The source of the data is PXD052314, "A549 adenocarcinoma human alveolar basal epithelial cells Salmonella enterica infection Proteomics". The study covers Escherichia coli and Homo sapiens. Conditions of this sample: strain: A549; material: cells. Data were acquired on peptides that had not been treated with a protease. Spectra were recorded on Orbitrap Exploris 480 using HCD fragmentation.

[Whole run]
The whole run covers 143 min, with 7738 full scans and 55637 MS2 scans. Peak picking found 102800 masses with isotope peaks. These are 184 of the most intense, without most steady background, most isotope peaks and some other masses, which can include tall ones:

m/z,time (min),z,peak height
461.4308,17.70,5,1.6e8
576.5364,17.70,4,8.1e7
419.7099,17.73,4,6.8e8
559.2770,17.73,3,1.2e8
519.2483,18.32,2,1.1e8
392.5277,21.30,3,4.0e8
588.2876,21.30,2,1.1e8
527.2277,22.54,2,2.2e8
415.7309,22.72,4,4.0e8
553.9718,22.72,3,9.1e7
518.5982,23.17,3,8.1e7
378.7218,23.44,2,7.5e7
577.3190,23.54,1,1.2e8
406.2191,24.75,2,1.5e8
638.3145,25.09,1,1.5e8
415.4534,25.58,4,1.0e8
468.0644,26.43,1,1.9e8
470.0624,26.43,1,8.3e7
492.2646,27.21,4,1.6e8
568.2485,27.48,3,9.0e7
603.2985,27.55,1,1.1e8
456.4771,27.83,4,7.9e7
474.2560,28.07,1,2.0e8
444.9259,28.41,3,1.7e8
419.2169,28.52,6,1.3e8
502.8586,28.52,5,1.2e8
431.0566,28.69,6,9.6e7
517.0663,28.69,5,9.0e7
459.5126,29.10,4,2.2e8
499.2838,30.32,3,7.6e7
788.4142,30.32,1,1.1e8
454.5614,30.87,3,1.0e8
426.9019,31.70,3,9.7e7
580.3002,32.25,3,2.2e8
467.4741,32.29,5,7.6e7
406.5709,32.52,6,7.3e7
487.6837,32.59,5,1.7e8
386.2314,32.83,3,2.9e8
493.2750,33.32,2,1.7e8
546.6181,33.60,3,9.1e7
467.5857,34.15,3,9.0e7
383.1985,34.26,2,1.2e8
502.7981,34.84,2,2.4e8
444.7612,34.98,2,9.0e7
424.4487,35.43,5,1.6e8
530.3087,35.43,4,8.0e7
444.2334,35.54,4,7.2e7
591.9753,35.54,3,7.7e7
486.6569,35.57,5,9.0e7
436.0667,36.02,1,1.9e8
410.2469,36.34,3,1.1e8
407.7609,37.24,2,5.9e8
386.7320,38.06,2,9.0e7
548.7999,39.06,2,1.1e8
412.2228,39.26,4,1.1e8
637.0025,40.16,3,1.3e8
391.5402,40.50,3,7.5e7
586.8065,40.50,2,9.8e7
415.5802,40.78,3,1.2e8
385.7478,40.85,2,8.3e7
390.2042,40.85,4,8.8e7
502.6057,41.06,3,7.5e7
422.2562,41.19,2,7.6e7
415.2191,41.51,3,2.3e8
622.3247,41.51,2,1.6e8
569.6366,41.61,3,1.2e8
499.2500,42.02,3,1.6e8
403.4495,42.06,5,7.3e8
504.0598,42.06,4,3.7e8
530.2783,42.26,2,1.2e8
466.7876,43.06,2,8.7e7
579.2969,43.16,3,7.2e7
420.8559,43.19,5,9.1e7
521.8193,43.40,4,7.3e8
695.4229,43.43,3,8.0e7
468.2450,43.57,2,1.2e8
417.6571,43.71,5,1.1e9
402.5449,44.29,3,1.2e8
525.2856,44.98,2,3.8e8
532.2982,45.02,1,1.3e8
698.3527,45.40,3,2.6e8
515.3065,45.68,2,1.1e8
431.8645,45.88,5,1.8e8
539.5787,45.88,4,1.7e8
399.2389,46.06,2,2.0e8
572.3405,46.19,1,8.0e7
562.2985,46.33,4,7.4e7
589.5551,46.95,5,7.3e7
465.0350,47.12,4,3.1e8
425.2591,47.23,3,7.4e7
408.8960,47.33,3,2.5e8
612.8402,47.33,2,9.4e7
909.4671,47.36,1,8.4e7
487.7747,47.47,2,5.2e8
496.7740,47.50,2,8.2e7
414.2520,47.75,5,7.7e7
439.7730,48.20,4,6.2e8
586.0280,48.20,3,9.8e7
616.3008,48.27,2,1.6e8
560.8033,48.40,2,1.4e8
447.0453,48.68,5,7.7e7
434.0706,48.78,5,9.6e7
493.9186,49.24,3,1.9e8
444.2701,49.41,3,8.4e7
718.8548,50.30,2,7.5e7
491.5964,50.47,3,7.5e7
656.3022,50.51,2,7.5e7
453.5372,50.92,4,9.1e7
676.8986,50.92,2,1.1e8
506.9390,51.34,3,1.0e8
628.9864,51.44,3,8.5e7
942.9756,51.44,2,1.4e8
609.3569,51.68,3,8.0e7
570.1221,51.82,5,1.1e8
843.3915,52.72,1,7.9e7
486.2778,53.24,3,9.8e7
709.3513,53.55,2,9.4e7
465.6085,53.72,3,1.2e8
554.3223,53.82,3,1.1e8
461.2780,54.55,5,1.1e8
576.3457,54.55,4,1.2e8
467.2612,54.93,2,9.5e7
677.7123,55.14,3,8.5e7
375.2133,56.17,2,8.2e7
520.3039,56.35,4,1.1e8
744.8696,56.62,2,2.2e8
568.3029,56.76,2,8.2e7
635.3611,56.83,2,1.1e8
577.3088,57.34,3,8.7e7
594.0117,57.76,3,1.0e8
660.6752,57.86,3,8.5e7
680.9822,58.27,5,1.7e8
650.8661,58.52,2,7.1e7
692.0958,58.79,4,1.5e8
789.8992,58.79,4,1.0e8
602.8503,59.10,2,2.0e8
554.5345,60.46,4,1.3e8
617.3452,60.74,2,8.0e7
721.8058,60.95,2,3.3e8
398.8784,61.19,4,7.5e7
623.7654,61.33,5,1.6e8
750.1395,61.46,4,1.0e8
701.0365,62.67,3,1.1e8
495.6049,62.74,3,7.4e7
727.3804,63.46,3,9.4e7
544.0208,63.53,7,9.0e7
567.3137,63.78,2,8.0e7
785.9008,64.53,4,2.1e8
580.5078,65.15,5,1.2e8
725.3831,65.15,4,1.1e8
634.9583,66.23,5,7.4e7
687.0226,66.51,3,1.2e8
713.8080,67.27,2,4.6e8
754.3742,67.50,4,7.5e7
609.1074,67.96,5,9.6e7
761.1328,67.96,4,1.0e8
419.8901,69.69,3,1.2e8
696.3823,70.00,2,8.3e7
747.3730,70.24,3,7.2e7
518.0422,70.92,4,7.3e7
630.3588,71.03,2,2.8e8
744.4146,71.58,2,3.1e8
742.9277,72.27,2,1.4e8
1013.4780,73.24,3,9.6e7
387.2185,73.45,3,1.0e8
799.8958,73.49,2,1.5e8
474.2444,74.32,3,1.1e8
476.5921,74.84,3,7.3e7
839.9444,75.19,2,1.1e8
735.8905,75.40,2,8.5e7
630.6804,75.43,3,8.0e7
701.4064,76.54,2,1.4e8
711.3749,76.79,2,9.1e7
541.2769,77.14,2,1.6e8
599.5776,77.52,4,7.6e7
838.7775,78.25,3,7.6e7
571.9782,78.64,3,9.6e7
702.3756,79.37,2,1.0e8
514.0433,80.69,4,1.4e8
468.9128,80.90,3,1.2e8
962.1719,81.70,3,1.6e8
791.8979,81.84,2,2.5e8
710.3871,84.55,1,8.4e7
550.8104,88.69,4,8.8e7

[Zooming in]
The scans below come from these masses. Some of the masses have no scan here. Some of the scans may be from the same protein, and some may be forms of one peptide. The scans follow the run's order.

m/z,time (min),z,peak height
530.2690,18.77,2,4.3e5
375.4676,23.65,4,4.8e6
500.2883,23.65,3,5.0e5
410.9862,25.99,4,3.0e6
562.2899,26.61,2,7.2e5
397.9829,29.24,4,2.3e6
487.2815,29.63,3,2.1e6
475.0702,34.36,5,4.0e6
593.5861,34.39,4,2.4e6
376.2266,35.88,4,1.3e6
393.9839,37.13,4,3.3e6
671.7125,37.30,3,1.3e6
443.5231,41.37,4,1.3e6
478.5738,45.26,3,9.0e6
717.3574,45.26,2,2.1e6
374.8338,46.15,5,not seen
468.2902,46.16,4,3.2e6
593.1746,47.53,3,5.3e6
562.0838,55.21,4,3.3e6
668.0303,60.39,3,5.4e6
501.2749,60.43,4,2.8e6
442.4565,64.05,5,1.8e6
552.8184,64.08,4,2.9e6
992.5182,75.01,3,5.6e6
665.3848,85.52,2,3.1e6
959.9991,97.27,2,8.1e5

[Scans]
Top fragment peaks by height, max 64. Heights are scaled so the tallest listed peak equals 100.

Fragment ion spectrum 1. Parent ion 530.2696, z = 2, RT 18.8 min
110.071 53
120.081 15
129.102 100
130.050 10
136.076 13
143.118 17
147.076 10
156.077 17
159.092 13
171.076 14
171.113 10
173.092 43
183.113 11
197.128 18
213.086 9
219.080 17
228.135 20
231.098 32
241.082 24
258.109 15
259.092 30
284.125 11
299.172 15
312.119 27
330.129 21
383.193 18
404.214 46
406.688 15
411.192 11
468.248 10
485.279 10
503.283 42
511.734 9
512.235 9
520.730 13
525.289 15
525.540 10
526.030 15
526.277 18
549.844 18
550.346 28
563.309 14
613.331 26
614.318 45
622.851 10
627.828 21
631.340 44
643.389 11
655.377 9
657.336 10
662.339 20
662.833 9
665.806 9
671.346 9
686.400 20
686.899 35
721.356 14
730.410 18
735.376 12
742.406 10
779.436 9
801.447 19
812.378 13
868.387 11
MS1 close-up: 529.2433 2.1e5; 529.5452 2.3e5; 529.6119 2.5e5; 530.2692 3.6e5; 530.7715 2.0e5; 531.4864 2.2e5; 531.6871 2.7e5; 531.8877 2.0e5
Suggested sequence: EEAVQVKEQ 0.99
Source protein: 26S proteasome non-ATPase regulatory subunit 11 (PSMD11, O00231)
Fragment ions:
mz,ion
404.214,y3
614.318,y5-NH3
631.340,y5
503.283,y4
231.098,a2
259.092,b2
312.119,b3-H2O
613.331,y5-H2O
241.082,b2-H2O
330.129,b3
801.447,y7
730.410,y6
299.172,internal AVQ
258.109,y2-H2O
411.192,b4-H2O
147.076,y1
130.050,y1-NH3

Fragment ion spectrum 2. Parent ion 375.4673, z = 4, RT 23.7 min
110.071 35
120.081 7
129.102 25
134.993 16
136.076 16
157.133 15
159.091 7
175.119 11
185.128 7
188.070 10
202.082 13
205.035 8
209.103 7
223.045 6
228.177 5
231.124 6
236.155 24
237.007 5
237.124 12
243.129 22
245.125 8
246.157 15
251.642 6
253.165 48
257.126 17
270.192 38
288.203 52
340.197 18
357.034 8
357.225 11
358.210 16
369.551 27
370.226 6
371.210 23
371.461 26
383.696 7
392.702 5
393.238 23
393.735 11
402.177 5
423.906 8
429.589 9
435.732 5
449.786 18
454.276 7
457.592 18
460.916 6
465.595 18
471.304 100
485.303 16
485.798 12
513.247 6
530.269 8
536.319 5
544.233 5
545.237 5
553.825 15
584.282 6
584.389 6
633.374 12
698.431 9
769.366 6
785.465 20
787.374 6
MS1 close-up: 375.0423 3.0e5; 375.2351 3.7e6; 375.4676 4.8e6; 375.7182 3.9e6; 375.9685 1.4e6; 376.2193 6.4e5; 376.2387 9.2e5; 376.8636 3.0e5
Suggested sequence: KTYHALSNLPKAR 0.99
Source protein: 26S proteasome non-ATPase regulatory subunit 11 (PSMD11, O00231)
Fragment ions:
mz,ion
471.304,y4
110.071,Imm-H
369.551,y10+++
371.461,precursor-NH3++++ M+1
236.155,y4++
393.238,y7++
371.210,precursor-NH3++++
785.465,y7
457.592,y12+++
257.126,b4-NH3++
136.076,Imm-Y
485.303,y9++
553.825,y10++
246.157,y2
157.133,internal AL-CO
202.082,internal SN
357.225,y3-NH3
175.119,y1
698.431,y6
423.906,y11+++
530.269,b4
185.128,internal AL
209.103,internal HA
454.276,y4-NH3
584.282,b5-NH3
513.247,b4-NH3
584.389,y5
402.177,internal TYH
392.702,b7-NH3++

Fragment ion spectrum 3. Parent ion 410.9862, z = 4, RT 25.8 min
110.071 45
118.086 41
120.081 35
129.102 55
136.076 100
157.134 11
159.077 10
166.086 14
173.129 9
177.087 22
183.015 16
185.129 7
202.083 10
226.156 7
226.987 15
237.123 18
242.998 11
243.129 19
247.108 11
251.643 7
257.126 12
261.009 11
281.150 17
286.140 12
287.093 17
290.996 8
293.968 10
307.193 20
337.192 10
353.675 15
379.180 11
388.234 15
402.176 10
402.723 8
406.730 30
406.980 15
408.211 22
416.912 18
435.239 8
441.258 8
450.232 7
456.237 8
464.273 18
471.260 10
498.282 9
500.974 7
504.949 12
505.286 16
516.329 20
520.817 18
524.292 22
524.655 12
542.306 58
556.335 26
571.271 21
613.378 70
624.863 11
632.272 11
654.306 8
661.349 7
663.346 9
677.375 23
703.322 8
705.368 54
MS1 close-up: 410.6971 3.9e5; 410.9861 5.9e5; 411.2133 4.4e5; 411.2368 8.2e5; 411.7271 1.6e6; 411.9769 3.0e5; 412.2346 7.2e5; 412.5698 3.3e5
Relative to scan 2, this peptide measures about 142.08 Da heavier. Moved by the same mass, divided by the ion's charge: scan 2's y2 to 388.234 (y4 here), y4 to 613.378 (y6 here), y4++ to 307.193 (y6++ here), y7++ to 464.273 (y9++ here), y9++ to 556.335 (y11++ here).
Suggested sequence: KTYHALSNLPKARAA 0.99
Source protein: 26S proteasome non-ATPase regulatory subunit 11 (PSMD11, O00231)
Fragment ions:
mz,ion
136.076,Imm-Y
613.378,y6
110.071,Imm-H
406.730,precursor-NH3++++
556.335,y11++
307.193,y6++
516.329,y5
464.273,y9++
520.817,y10++
416.912,y12+++
505.286,y14+++ M+1
406.980,precursor-NH3++++ M+1
388.234,y4
257.126,b4-NH3++
504.949,y14+++
624.863,y12++
402.176,internal TYH

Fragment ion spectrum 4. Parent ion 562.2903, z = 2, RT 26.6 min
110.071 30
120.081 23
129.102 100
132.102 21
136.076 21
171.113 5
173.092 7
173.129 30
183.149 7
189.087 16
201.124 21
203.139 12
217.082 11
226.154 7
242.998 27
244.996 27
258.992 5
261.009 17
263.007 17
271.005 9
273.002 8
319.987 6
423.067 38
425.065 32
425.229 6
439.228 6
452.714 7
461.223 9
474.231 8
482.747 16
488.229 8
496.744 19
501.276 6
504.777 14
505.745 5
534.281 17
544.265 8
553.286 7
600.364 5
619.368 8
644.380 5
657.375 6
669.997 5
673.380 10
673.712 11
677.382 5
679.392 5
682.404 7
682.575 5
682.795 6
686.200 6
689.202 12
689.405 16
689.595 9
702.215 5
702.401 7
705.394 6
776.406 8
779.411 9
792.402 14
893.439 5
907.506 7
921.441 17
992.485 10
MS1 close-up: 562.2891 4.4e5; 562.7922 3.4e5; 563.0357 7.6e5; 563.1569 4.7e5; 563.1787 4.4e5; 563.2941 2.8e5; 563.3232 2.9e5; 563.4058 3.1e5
Suggested sequence: DTKRYQEAL 0.99
Source protein: 26S proteasome non-ATPase regulatory subunit 11 (PSMD11, O00231)
Fragment ions:
mz,ion
136.076,Imm-Y
132.102,y1
496.744,b8++
921.441,b7
189.087,a2
504.777,y8++
792.402,b6
203.139,y2
217.082,b2
992.485,b8
779.411,y6
461.223,b7++
488.229,b8-NH3++
907.506,y7
553.286,precursor-H2O++
452.714,b7-NH3++
501.276,b4

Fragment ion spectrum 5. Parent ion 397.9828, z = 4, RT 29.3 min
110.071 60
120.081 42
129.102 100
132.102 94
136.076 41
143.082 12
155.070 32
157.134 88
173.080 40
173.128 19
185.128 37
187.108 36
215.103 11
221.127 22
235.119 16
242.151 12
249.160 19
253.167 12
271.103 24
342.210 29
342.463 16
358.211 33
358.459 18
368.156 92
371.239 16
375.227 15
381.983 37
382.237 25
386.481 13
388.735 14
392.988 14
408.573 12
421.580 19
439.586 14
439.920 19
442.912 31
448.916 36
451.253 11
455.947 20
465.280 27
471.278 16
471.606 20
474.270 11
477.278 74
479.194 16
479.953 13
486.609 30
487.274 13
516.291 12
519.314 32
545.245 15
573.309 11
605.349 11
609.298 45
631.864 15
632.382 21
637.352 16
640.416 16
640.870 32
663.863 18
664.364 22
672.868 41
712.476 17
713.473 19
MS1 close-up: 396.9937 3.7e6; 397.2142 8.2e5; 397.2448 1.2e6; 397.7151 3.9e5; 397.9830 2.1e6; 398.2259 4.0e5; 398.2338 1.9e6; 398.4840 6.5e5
Suggested sequence: LRELKKM[Oxidation]DDKALL 0.90
Source protein: 26S proteasome non-ATPase regulatory subunit 11 (PSMD11, O00231)
Fragment ions:
mz,ion
132.102,y1
672.868,b11++
381.983,precursor-CH4SO++++
448.916,b11+++
486.609,b12+++
382.237,precursor-CH4SO++++ M+1
664.364,b11-NH3++
663.863,b11-H2O++
371.239,a3
637.352,b10++
640.416,b5
253.167,b2-NH3
573.309,b9++

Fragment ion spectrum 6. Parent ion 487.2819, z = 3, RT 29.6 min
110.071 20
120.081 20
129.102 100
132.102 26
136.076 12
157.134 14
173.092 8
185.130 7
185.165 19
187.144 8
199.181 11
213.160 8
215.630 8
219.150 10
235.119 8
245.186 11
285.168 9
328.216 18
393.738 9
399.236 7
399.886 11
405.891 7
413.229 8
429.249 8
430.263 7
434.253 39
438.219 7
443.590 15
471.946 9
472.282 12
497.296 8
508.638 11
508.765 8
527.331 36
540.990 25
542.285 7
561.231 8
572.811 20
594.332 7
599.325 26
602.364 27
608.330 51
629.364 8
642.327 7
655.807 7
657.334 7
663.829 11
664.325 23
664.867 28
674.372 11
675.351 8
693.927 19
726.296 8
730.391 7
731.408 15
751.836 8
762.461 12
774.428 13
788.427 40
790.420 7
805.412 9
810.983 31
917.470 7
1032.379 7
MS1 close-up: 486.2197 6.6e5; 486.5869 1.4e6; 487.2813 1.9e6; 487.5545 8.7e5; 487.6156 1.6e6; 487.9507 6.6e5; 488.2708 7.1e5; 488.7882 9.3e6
Against scan 5, this peptide measures about 129.08 Da lighter. Shared peaks include that scan's y1. Shifted by that mass, divided by the ion's charge: that scan's b9++ to 508.765 (b8++ here), b10++ to 572.811 (b9++ here), b11++ to 608.330 (b10++ here).
Suggested sequence: RELKKMDDKALL 0.99
Source protein: 26S proteasome non-ATPase regulatory subunit 11 (PSMD11, O00231)
Fragment ions:
mz,ion
608.330,b10++
527.331,b4
664.867,b11++
599.325,b10-H2O++
132.102,y1
572.811,b9++
328.216,b5++
245.186,y2
674.372,y6
393.738,b6++
805.412,y7
508.765,b8++
399.236,b3
Likely interfering peptide: GARQQEGESRLNL [z=3] - b3 285.168, b4 413.229, y5 602.364, y6 731.408, y7 788.427, y8 917.470

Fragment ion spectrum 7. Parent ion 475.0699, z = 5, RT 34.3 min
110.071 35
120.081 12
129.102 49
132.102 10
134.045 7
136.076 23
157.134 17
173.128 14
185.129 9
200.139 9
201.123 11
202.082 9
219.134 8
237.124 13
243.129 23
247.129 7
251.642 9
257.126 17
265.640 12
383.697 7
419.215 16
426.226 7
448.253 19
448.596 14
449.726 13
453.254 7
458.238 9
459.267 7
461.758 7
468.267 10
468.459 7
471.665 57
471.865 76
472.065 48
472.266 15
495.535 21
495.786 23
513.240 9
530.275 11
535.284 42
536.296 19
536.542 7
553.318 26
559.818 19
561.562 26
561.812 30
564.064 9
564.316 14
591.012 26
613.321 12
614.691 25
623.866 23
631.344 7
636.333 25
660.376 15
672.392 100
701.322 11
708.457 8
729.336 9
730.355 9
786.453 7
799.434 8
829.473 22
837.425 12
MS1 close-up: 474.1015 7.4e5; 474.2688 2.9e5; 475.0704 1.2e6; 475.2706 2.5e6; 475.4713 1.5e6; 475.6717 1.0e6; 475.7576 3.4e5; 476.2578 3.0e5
Relative to scan 3, this peptide measures about 730.40 Da heavier. Moved by the same mass, divided by the ion's charge: scan 3's y6++ to 672.392 (y13++ here), y9++ to 829.473 (y16++ here), y12+++ to 660.376 (y19+++ here).
Suggested sequence: KTYHALSNLPKARAALTSARTT 0.99
Source protein: 26S proteasome non-ATPase regulatory subunit 11 (PSMD11, O00231)
Fragment ions:
mz,ion
672.392,y13++
471.865,precursor-NH3^5 M+1
471.665,precursor-NH3^5
472.065,precursor-NH3^5 M+2
535.284,y5
110.071,Imm-H
553.318,y16+++
591.012,y17+++
614.691,y18+++
636.333,y6
136.076,Imm-Y
623.866,y12++
829.473,y16++
448.253,y4
559.818,y11++
257.126,b4-NH3++
157.134,internal AL-CO
660.376,y19+++
472.266,precursor-NH3^5 M+3
448.596,y13+++
173.128,internal LS-CO
449.726,b8-NH3++
265.640,b4++
201.123,internal LS
530.275,b4
202.082,internal SN
458.238,b8++
200.139,internal KA
185.129,internal AL

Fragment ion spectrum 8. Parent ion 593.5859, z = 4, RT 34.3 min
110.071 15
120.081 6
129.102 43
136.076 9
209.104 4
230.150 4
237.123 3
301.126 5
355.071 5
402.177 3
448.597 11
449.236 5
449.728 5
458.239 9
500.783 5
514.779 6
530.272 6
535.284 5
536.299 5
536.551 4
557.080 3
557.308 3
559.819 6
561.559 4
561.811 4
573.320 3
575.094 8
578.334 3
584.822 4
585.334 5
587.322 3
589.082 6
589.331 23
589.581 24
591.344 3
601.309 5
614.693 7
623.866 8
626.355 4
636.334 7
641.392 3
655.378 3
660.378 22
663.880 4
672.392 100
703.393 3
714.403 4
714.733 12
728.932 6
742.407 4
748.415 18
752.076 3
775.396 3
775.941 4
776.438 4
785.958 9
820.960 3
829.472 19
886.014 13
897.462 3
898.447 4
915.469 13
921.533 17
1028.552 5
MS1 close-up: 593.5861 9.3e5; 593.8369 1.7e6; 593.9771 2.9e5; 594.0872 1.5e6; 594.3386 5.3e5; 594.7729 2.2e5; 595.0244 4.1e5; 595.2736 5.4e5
The same neutral mass as scan 7, in a different charge state and at about the same time. Recurring here: scan 7's y6, y11++, y12++, y13++, y13+++, y16++, y18+++ and y19+++.
Suggested sequence: KTYHALSNLPKARAALTSARTT 0.99
Source protein: 26S proteasome non-ATPase regulatory subunit 11 (PSMD11, O00231)
Fragment ions:
mz,ion
672.392,y13++
589.581,precursor-NH3++++ M+1
589.331,precursor-NH3++++
660.378,y19+++
829.472,y16++
748.415,y21+++
921.533,y18++
110.071,Imm-H
886.014,y17++
915.469,b8
714.733,y20+++
448.597,y13+++
458.239,b8++
785.958,y15++
136.076,Imm-Y
623.866,y12++
636.334,y6
614.693,y18+++
589.082,precursor-H2O++++
728.932,y14++
514.779,b9++
530.272,b4
559.819,y11++
449.728,b8-NH3++
1028.552,b9
536.299,y20++++
449.236,b8-H2O++
535.284,y5
601.309,b5
561.559,y21++++
209.104,internal HA
776.438,b14++
561.811,y21++++ M+1
898.447,b8-NH3
536.551,y20++++ M+1
663.880,y13-NH3++
230.150,b2
402.177,internal TYH
820.960,y16-NH3++
897.462,b8-H2O

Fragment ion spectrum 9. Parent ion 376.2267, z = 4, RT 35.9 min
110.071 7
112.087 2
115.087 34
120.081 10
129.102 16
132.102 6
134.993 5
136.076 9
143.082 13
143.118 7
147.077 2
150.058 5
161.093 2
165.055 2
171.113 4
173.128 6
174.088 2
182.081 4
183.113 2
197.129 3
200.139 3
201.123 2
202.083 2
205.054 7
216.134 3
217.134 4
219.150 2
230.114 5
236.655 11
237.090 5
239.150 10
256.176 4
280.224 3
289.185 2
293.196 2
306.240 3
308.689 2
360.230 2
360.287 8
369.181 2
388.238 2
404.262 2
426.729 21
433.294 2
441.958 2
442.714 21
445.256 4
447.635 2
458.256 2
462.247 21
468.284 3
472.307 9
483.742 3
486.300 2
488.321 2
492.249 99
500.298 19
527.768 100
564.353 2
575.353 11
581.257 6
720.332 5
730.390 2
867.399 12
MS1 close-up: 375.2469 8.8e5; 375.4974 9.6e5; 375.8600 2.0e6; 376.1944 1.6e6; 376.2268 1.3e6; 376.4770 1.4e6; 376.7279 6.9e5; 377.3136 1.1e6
Suggested sequence: VRPFLNSISKAKAA 0.90
Source protein: 26S proteasome non-ATPase regulatory subunit 11 (PSMD11, O00231)
Fragment ions:
mz,ion
500.298,b4
143.082,y2-H2O
575.353,y6
120.081,b2-NH3++
239.150,b2-NH3
472.307,a4
445.256,y9++
256.176,b2
468.284,y13+++
388.238,y8++
360.230,y4
289.185,y3
112.087,Imm-R-NH3
488.321,y5
161.093,y2

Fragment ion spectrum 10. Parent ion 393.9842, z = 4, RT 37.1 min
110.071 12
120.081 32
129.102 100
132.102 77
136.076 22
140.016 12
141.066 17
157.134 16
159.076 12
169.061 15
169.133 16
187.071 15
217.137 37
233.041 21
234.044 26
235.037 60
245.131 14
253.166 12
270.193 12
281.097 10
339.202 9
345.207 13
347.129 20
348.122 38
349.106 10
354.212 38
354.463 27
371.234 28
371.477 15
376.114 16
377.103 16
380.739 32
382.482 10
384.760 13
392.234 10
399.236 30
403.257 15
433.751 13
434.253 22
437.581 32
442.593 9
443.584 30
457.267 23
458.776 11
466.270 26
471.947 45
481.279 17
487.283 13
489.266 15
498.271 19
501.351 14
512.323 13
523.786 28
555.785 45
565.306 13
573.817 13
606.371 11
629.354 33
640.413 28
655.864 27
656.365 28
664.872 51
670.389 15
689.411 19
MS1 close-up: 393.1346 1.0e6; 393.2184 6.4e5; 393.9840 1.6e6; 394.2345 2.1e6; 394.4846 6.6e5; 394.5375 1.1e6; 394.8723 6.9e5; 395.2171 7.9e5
Relative to scan 5, the neutral mass is about 15.99 Da lighter. Shared peaks include scan 5's b5 and y1. Shifted by that mass, divided by the ion's charge: that scan's b9++ to 565.306, b10++ to 629.354, b11++ to 664.872, b11+++ to 443.584, b12+++ to 481.279.
Suggested sequence: LRELKKMDDKALL 0.99
Source protein: 26S proteasome non-ATPase regulatory subunit 11 (PSMD11, O00231)
Fragment ions:
mz,ion
132.102,y1
664.872,b11++
629.354,b10++
443.584,b11+++
399.236,b3
640.413,b5
656.365,y6-H2O
655.864,b11-H2O++
481.279,b12+++
487.283,y12+++
512.323,b4
565.306,b9++
384.760,b6++
270.193,b2
253.166,b2-NH3
392.234,y10+++

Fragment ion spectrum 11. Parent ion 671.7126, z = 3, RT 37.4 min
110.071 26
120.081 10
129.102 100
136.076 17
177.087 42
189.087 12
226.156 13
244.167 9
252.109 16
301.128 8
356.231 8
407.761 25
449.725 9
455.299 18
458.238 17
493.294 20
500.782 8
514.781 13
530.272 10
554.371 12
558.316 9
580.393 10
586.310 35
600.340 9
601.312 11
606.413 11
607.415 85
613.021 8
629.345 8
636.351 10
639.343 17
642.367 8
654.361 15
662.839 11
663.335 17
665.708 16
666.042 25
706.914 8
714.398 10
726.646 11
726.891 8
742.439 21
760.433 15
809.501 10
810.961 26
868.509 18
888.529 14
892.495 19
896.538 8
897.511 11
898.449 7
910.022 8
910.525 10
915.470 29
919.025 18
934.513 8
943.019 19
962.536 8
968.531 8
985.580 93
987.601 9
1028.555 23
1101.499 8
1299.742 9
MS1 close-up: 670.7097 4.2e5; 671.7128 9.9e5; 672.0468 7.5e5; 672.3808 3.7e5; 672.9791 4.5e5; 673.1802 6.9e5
Against scan 7, the neutral mass is about 358.20 Da lighter. The peaks in common include that scan's b4 and b8++. Moved by the same mass, divided by the ion's charge: that scan's y5 to 177.087 (y2 here), y13++ to 493.294 (y10++ here).
Suggested sequence: KTYHALSNLPKARAALTSA 0.99
Source protein: 26S proteasome non-ATPase regulatory subunit 11 (PSMD11, O00231)
Fragment ions:
mz,ion
985.580,y10
177.087,y2
915.470,b8
810.961,y16++
110.071,Imm-H
666.042,precursor-NH3+++
1028.555,b9
742.439,y15++
493.294,y10++
892.495,y17++
943.019,y18++
919.025,b17++
868.509,b16++
458.238,b8++
136.076,Imm-Y
665.708,precursor-H2O+++
654.361,b12-NH3++
760.433,y8
888.529,y9
226.156,internal PK
514.781,b9++
189.087,internal TS
601.312,b5
910.525,b17-H2O++ M+1
530.272,b4
714.398,b6
1299.742,y13
449.725,b8-NH3++
910.022,b17-H2O++
706.914,y14++
301.128,internal YH
962.536,b18++
934.513,y18-NH3++
898.449,b8-NH3

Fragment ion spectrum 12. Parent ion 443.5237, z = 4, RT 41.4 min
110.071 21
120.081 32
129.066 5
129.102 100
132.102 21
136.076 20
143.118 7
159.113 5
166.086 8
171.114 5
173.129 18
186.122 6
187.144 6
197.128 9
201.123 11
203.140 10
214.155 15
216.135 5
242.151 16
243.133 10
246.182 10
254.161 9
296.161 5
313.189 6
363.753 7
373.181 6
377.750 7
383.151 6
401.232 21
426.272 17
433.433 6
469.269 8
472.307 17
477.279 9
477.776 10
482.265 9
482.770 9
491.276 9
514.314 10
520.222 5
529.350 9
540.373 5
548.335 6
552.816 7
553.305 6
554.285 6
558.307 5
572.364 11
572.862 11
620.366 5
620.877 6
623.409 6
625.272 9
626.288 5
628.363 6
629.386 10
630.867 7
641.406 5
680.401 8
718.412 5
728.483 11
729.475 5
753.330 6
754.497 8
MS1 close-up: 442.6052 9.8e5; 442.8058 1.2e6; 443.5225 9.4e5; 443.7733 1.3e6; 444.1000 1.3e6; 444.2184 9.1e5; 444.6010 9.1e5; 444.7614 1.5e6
Suggested sequence: RPFLNSISKAKAARLV 0.90
Source protein: 26S proteasome non-ATPase regulatory subunit 11 (PSMD11, O00231)
Fragment ions:
mz,ion
120.081,Imm-F
401.232,b3
472.307,y9++
728.483,y7
572.862,y11++ M+1
572.364,y11++
629.386,y12++
514.314,b4
254.161,b2
529.350,y5
620.877,y12-NH3++
628.363,b5

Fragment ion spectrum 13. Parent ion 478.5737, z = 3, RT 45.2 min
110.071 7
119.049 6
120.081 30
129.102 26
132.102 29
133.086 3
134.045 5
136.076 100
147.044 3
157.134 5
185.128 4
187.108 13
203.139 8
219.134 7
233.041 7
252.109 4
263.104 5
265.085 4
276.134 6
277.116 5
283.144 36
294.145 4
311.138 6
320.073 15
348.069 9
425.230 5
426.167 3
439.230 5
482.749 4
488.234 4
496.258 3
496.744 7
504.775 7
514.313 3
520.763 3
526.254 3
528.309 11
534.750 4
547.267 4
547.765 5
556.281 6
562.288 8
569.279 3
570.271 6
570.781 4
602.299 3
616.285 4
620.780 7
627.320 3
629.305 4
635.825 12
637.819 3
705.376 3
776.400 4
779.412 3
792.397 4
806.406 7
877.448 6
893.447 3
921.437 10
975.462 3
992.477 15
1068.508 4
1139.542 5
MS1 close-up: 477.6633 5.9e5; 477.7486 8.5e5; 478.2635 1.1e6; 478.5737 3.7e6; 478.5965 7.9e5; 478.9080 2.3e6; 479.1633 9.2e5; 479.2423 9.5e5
Relative to scan 4, the neutral mass is about 310.13 Da heavier. The peaks in common include that scan's y1, y2, y6 and y8++. Shifted by that mass, divided by the ion's charge: scan 4's b7++ to 616.285 (b9++ here).
Suggested sequence: YFDTKRYQEAL 0.99
Source protein: 26S proteasome non-ATPase regulatory subunit 11 (PSMD11, O00231)
Fragment ions:
mz,ion
136.076,Imm-Y
283.144,a2
120.081,Imm-F
132.102,y1
635.825,y10++
203.139,y2
562.288,y9++
504.775,y8++
311.138,b2
263.104,internal FD
185.128,y2-H2O
616.285,b9++
426.167,b3
779.412,y6
496.258,y8-NH3++
627.320,y10-NH3++

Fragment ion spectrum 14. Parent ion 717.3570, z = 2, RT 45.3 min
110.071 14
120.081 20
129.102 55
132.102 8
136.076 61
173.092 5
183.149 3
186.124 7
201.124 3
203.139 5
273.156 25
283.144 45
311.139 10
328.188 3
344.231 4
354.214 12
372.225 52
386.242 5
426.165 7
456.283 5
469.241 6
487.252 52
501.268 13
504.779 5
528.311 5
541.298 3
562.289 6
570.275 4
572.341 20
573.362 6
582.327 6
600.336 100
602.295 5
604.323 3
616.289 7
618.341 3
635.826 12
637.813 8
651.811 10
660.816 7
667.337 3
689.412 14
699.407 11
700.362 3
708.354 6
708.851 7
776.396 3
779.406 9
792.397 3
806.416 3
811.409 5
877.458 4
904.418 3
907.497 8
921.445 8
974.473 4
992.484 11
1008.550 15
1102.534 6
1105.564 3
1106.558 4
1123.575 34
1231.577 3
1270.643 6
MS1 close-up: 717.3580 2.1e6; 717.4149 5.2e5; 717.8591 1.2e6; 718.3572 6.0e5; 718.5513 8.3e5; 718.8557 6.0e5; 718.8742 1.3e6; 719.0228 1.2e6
The same neutral mass as scan 13, at another charge and at about the same time. The peaks in common include scan 13's b3, b9++, y1, y2, y6, y8++, y9++ and y10++.
Suggested sequence: YFDTKRYQEAL 0.99
Source protein: 26S proteasome non-ATPase regulatory subunit 11 (PSMD11, O00231)
Fragment ions:
mz,ion
136.076,Imm-Y
283.144,a2
1123.575,y9
120.081,Imm-F
1008.550,y8
635.826,y10++
651.811,b10++
311.139,b2
779.406,y6
907.497,y7
132.102,y1
426.165,b3
616.289,b9++
708.851,precursor-NH3++
562.289,y9++
1270.643,y10
708.354,precursor-H2O++
1102.534,b8
504.779,y8++
203.139,y2
811.409,b6
1106.558,y9-NH3
974.473,b7
1105.564,y9-H2O
1231.577,b9

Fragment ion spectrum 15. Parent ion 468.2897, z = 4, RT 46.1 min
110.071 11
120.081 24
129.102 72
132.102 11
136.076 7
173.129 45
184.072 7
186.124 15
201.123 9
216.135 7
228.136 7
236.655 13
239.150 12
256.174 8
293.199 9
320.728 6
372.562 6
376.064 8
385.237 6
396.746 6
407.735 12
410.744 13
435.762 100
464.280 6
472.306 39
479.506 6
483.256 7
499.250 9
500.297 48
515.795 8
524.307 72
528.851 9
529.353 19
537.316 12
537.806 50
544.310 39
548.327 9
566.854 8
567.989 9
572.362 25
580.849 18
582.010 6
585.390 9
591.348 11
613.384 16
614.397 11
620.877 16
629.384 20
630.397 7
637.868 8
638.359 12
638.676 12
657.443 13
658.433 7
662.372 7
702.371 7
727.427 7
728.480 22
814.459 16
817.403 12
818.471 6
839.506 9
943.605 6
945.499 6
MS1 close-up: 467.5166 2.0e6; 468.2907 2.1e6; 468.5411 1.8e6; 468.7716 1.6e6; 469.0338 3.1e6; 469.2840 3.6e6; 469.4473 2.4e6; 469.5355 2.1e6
Against scan 12, the neutral mass is about 99.06 Da heavier. The peaks in common include that scan's y5, y7, y9++, y11++ and y12++. Shifted by that mass: that scan's b3 to 500.297 (b4 here), b4 to 613.384 (b5 here), b5 to 727.427 (b6 here).
Suggested sequence: VRPFLNSISKAKAARLV 0.99
Source protein: 26S proteasome non-ATPase regulatory subunit 11 (PSMD11, O00231)
Fragment ions:
mz,ion
500.297,b4
472.306,y9++
572.362,y11++
120.081,b2-NH3++
728.480,y7
629.384,y12++
529.353,y5
620.877,y12-NH3++
613.384,b5
814.459,b7
657.443,y6
407.735,b7++
239.150,b2-NH3
528.851,y10++
585.390,a5
256.174,b2
727.427,b6
943.605,y9
464.280,b8++

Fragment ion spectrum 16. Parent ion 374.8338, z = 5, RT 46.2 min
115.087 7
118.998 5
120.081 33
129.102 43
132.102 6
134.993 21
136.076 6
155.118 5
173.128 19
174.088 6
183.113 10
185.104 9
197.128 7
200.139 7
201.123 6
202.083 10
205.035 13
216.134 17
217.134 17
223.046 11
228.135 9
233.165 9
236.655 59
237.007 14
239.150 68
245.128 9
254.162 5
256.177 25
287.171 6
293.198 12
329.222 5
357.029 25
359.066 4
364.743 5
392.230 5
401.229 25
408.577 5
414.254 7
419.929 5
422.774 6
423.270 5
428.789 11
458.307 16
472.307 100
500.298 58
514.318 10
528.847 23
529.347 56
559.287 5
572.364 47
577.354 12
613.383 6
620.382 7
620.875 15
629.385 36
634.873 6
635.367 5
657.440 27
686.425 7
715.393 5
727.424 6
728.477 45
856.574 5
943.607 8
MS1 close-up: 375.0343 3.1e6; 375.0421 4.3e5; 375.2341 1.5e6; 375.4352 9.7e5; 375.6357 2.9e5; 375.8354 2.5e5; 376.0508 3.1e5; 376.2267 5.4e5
Same neutral mass as scan 15, at another charge and at about the same time. The peaks in common include scan 15's y5, y6, y7, y9, y9++, y10++, y11++ and y12++.
Suggested sequence: VRPFLNSISKAKAARLV 0.99
Source protein: 26S proteasome non-ATPase regulatory subunit 11 (PSMD11, O00231)
Fragment ions:
mz,ion
472.307,y9++
239.150,b2-NH3
500.298,b4
529.347,y5
572.364,y11++
728.477,y7
629.385,y12++
120.081,b2-NH3++
657.440,y6
256.177,b2
401.229,internal RPF
528.847,y10++
173.128,internal SI-CO
217.134,internal PF-CO
216.134,internal SK
458.307,y4
620.875,y12-NH3++
428.789,y8++
183.113,internal SI-H2O
202.083,internal NS
228.135,internal LN
245.128,internal PF
943.607,y9
620.382,y12-H2O++
200.139,internal KA
727.424,b6
174.088,internal NS-CO
201.123,internal SI
287.171,internal SKA
613.383,b5
364.743,y7++
559.287,internal PFLNS
419.929,y12+++
329.222,y6++
856.574,y8
254.162,internal RP

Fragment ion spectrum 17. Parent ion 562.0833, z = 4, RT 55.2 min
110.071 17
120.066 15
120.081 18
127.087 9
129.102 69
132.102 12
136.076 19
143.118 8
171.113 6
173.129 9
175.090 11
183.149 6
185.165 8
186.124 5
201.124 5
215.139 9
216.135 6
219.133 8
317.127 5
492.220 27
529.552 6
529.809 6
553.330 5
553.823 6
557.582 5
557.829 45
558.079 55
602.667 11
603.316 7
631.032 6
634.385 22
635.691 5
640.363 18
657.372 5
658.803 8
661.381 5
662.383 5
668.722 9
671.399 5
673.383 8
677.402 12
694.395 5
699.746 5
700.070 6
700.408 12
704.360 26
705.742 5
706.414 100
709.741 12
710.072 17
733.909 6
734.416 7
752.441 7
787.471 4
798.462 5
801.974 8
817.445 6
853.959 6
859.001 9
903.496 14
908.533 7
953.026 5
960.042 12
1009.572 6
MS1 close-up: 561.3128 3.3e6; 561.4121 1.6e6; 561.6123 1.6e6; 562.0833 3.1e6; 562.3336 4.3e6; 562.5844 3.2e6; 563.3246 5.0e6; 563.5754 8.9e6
Suggested sequence: KSEKRTFLRQALEARLVSL 0.90
Source protein: 26S proteasome non-ATPase regulatory subunit 11 (PSMD11, O00231)
Fragment ions:
mz,ion
706.414,y18+++
558.079,precursor-NH3++++ M+1
557.829,precursor-NH3++++
634.385,y16+++
120.081,Imm-F
677.402,y17+++
132.102,y1
219.133,y2
673.383,b11++
216.135,b2
201.124,y2-H2O
557.582,precursor-H2O++++
787.471,y7

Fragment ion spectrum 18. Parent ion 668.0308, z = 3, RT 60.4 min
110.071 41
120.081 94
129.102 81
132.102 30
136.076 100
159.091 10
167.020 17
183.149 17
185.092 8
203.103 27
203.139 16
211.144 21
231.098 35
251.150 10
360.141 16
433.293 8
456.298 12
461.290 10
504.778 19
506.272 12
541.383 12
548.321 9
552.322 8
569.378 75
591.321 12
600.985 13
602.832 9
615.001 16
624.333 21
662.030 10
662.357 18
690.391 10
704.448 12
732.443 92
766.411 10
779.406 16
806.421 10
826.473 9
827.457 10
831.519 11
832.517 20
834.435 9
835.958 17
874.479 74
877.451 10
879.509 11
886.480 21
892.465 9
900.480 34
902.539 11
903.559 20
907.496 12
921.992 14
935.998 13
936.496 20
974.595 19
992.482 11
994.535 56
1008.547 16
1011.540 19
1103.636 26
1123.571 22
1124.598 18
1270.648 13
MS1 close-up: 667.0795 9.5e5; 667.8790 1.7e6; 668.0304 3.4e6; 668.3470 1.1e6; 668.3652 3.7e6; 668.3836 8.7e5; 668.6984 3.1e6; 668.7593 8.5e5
Relative to scan 14, the neutral mass is about 568.37 Da heavier. Recurring here: scan 14's y1, y2, y6, y7, y8, y8++, y9 and y10. Moved by the same mass, divided by the ion's charge: that scan's b2 to 879.509 (b7 here), b3 to 994.535 (b8 here), b9++ to 900.480 (b14++ here), b10++ to 935.998 (b15++ here).
Suggested sequence: RLVSLYFDTKRYQEAL 0.99
Source protein: 26S proteasome non-ATPase regulatory subunit 11 (PSMD11, O00231)
Fragment ions:
mz,ion
136.076,Imm-Y
120.081,Imm-F
732.443,b6
569.378,b5
994.535,b8
900.480,b14++
132.102,y1
1123.571,y9
936.496,b15++ M+1
504.778,y8++
662.357,precursor-NH3+++
835.958,b13++
779.406,y6
1008.547,y8
203.139,y2
935.998,b15++
1270.648,y10
541.383,a5
704.448,a6
907.496,y7
456.298,b4
879.509,b7
690.391,b11++
662.030,precursor-H2O+++

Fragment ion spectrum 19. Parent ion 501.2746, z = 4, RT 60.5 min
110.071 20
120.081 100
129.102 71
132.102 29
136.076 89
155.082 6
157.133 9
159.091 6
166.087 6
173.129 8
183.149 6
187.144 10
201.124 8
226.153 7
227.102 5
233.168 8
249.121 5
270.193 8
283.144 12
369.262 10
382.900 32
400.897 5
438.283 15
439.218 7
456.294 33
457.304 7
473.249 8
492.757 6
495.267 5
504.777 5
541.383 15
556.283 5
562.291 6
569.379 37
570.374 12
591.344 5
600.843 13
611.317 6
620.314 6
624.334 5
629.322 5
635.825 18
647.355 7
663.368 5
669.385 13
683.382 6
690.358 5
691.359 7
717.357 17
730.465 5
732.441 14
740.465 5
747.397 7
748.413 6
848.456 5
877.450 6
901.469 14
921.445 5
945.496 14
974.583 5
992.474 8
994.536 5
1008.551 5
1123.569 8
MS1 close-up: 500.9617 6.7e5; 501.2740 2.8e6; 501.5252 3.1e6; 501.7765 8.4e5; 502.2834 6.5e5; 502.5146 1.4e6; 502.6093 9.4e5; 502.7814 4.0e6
The same neutral mass as scan 18, in a different charge state and at about the same time. The peaks in common include scan 18's b4, b5, b6, b8, y1, y8, y8++ and y9.
Suggested sequence: RLVSLYFDTKRYQEAL 0.99
Source protein: 26S proteasome non-ATPase regulatory subunit 11 (PSMD11, O00231)
Fragment ions:
mz,ion
120.081,Imm-F
136.076,Imm-Y
569.379,b5
456.294,b4
132.102,y1
635.825,y10++
717.357,y11++
438.283,b4-H2O
541.383,a5
732.441,b6
369.262,b3
270.193,b2
201.124,internal SL
173.129,internal SL-CO
1123.569,y9
562.291,y9++
1008.551,y8
504.777,y8++
994.536,b8
624.334,b15+++

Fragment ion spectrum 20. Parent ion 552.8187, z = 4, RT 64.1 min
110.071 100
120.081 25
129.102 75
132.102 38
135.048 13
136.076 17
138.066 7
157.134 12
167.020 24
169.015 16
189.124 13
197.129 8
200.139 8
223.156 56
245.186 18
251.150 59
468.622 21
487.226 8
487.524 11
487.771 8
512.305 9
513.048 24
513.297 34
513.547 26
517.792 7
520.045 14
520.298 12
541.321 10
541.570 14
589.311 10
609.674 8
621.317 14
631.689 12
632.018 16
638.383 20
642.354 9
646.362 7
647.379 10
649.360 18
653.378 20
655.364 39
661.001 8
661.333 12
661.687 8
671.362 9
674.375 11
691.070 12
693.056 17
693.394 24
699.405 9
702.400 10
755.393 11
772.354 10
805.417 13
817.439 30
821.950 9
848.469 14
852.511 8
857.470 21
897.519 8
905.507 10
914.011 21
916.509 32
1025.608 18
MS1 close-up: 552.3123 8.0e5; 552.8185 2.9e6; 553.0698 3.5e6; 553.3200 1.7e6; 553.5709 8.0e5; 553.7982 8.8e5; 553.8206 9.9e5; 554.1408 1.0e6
Relative to scan 10, this peptide measures about 635.34 Da heavier. Recurring here: that scan's y1. Shifted by that mass, divided by the ion's charge: scan 10's b11+++ to 655.364 (b17+++ here), b12+++ to 693.056 (b18+++ here).
Suggested sequence: HLGSQLLRELKKMDDKALL 0.99
Source protein: 26S proteasome non-ATPase regulatory subunit 11 (PSMD11, O00231)
Fragment ions:
mz,ion
110.071,Imm-H
251.150,b2
223.156,a2
655.364,b17+++
132.102,y1
693.394,b18+++ M+1
468.622,b12+++
638.383,b11++
653.378,y17+++
245.186,y2
693.056,b18+++
632.018,b16+++ M+1
805.417,y7
631.689,b16+++
691.070,y18+++
674.375,y6
512.305,b13+++
517.792,b9++

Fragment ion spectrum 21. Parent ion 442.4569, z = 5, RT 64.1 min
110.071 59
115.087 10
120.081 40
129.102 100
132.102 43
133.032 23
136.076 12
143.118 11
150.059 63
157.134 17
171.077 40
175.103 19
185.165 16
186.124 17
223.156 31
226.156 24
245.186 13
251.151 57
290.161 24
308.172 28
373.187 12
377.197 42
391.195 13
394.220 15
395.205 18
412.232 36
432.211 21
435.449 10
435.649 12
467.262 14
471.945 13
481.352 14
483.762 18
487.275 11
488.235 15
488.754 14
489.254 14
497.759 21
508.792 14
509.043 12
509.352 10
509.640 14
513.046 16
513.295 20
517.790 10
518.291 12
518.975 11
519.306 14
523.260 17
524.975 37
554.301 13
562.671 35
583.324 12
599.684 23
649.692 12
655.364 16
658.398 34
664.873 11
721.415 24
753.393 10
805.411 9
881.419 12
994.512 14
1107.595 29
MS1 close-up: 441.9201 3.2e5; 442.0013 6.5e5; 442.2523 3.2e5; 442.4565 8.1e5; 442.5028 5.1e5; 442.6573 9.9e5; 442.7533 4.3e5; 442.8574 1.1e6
The same neutral mass as scan 20, in a different charge state and at about the same time. The peaks in common include that scan's b2, b9++, b17+++, y1, y2 and y7.
Suggested sequence: HLGSQLLRELKKMDDKALL 0.99
Source protein: 26S proteasome non-ATPase regulatory subunit 11 (PSMD11, O00231)
Fragment ions:
mz,ion
110.071,Imm-H
251.151,b2
132.102,y1
377.197,b4-H2O
524.975,y13+++
562.671,y14+++
223.156,a2
308.172,b3
290.161,b3-H2O
721.415,y12-H2O++
395.205,b4
523.260,b5
655.364,b17+++
467.262,y8++
245.186,y2
518.291,b9++ M+1
517.790,b9++
805.411,y7

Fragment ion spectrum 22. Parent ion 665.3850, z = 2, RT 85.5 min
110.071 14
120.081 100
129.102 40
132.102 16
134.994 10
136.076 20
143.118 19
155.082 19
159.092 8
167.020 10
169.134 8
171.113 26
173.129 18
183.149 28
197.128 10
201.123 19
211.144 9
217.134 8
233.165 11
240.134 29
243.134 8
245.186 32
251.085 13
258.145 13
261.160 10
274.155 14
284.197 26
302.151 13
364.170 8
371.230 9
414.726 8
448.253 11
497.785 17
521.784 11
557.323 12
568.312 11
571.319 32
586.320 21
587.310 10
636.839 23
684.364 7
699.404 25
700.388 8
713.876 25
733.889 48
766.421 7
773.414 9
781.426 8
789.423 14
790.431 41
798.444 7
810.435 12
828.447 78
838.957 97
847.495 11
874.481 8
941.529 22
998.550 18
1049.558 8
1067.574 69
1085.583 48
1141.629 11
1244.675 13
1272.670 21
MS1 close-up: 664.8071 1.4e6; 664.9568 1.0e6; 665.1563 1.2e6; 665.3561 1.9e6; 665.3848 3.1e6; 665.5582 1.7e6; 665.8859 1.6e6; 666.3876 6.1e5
Suggested sequence: KEQSILELGSLL 0.99
Source protein: 26S proteasome non-ATPase regulatory subunit 11 (PSMD11, O00231)
Fragment ions:
mz,ion
828.447,b7
1067.574,b10-H2O
1085.583,b10
245.186,y2
240.134,b2-H2O
699.404,b6
941.529,b8
586.320,b5
998.550,b9
132.102,y1
258.145,b2
810.435,b7-H2O
568.312,b5-H2O
371.230,y4-H2O
414.726,b7++

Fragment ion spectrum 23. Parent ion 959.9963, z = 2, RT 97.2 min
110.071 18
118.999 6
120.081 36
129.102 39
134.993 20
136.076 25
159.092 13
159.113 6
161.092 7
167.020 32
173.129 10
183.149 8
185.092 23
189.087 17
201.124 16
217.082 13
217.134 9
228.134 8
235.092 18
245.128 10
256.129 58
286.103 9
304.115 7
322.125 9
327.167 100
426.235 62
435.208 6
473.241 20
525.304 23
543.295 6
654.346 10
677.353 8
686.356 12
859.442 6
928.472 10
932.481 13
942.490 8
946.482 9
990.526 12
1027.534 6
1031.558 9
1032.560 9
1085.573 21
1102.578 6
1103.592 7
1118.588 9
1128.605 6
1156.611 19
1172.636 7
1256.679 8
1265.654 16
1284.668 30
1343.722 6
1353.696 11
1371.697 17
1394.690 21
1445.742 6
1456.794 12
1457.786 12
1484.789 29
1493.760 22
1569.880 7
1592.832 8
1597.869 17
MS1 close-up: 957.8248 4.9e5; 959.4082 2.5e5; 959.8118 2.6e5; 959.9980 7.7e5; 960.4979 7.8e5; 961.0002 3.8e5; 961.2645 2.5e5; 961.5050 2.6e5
Suggested sequence: [Acetyl]-AAAAVVEFQRAQSLLSTD 0.99
Source protein: 26S proteasome non-ATPase regulatory subunit 11 (PSMD11, O00231)
Fragment ions:
mz,ion
327.167,b4
426.235,b5
256.129,b3
120.081,Imm-F
1284.668,b12
1484.789,b14
525.304,b6
185.092,b2
1493.760,y13
1085.573,b10
1394.690,y12
1156.611,b11
235.092,y2
189.087,internal ST
1371.697,b13
1597.869,b15
201.124,internal SL
1265.654,y11
217.082,y2-H2O
1457.786,a14 M+1
990.526,y9
1456.794,a14
686.356,b13++
1353.696,b13-H2O
654.346,b7
173.129,internal SL-CO
322.125,y3
1118.588,y10
228.134,a3
677.353,b13-H2O++
1256.679,a12
1592.832,y14
161.092,internal ST-CO
304.115,y3-H2O
1569.880,a15
859.442,y16-NH3++
435.208,y4
543.295,b10++

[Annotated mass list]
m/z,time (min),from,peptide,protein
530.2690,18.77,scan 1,EEAVQVKEQ,PSMD11
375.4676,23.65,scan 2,KTYHALSNLPKAR,PSMD11
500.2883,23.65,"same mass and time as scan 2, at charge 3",KTYHALSNLPKAR,PSMD11
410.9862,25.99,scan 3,KTYHALSNLPKARAA,PSMD11
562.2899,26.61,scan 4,DTKRYQEAL,PSMD11
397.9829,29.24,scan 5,LRELKKM[Oxidation]DDKALL,PSMD11
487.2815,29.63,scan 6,RELKKMDDKALL,PSMD11
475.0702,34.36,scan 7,KTYHALSNLPKARAALTSARTT,PSMD11
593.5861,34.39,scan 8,KTYHALSNLPKARAALTSARTT,PSMD11
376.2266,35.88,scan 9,VRPFLNSISKAKAA,PSMD11
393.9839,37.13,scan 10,LRELKKMDDKALL,PSMD11
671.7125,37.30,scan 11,KTYHALSNLPKARAALTSA,PSMD11
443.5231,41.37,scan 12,RPFLNSISKAKAARLV,PSMD11
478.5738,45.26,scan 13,YFDTKRYQEAL,PSMD11
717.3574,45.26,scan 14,YFDTKRYQEAL,PSMD11
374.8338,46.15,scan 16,VRPFLNSISKAKAARLV,PSMD11
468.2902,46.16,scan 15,VRPFLNSISKAKAARLV,PSMD11
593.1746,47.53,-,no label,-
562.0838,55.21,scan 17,KSEKRTFLRQALEARLVSL,PSMD11
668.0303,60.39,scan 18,RLVSLYFDTKRYQEAL,PSMD11
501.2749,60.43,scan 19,RLVSLYFDTKRYQEAL,PSMD11
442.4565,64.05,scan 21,HLGSQLLRELKKMDDKALL,PSMD11
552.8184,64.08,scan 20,HLGSQLLRELKKMDDKALL,PSMD11
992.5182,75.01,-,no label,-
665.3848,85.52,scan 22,KEQSILELGSLL,PSMD11
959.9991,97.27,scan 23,[Acetyl]-AAAAVVEFQRAQSLLSTD,PSMD11

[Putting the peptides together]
- Scans 1, 2, 3, 4, 5, 6, 7, 8, 9, 10, 11, 12, 13, 14, 15, 16, 17, 18, 19, 20, 21, 22 and 23: 17 peptides of 26S proteasome non-ATPase regulatory subunit 11 (PSMD11, O00231). These scans cover residues 2-19, 40-57, 73-89, 118-166 and 175-196 of its 422 residues.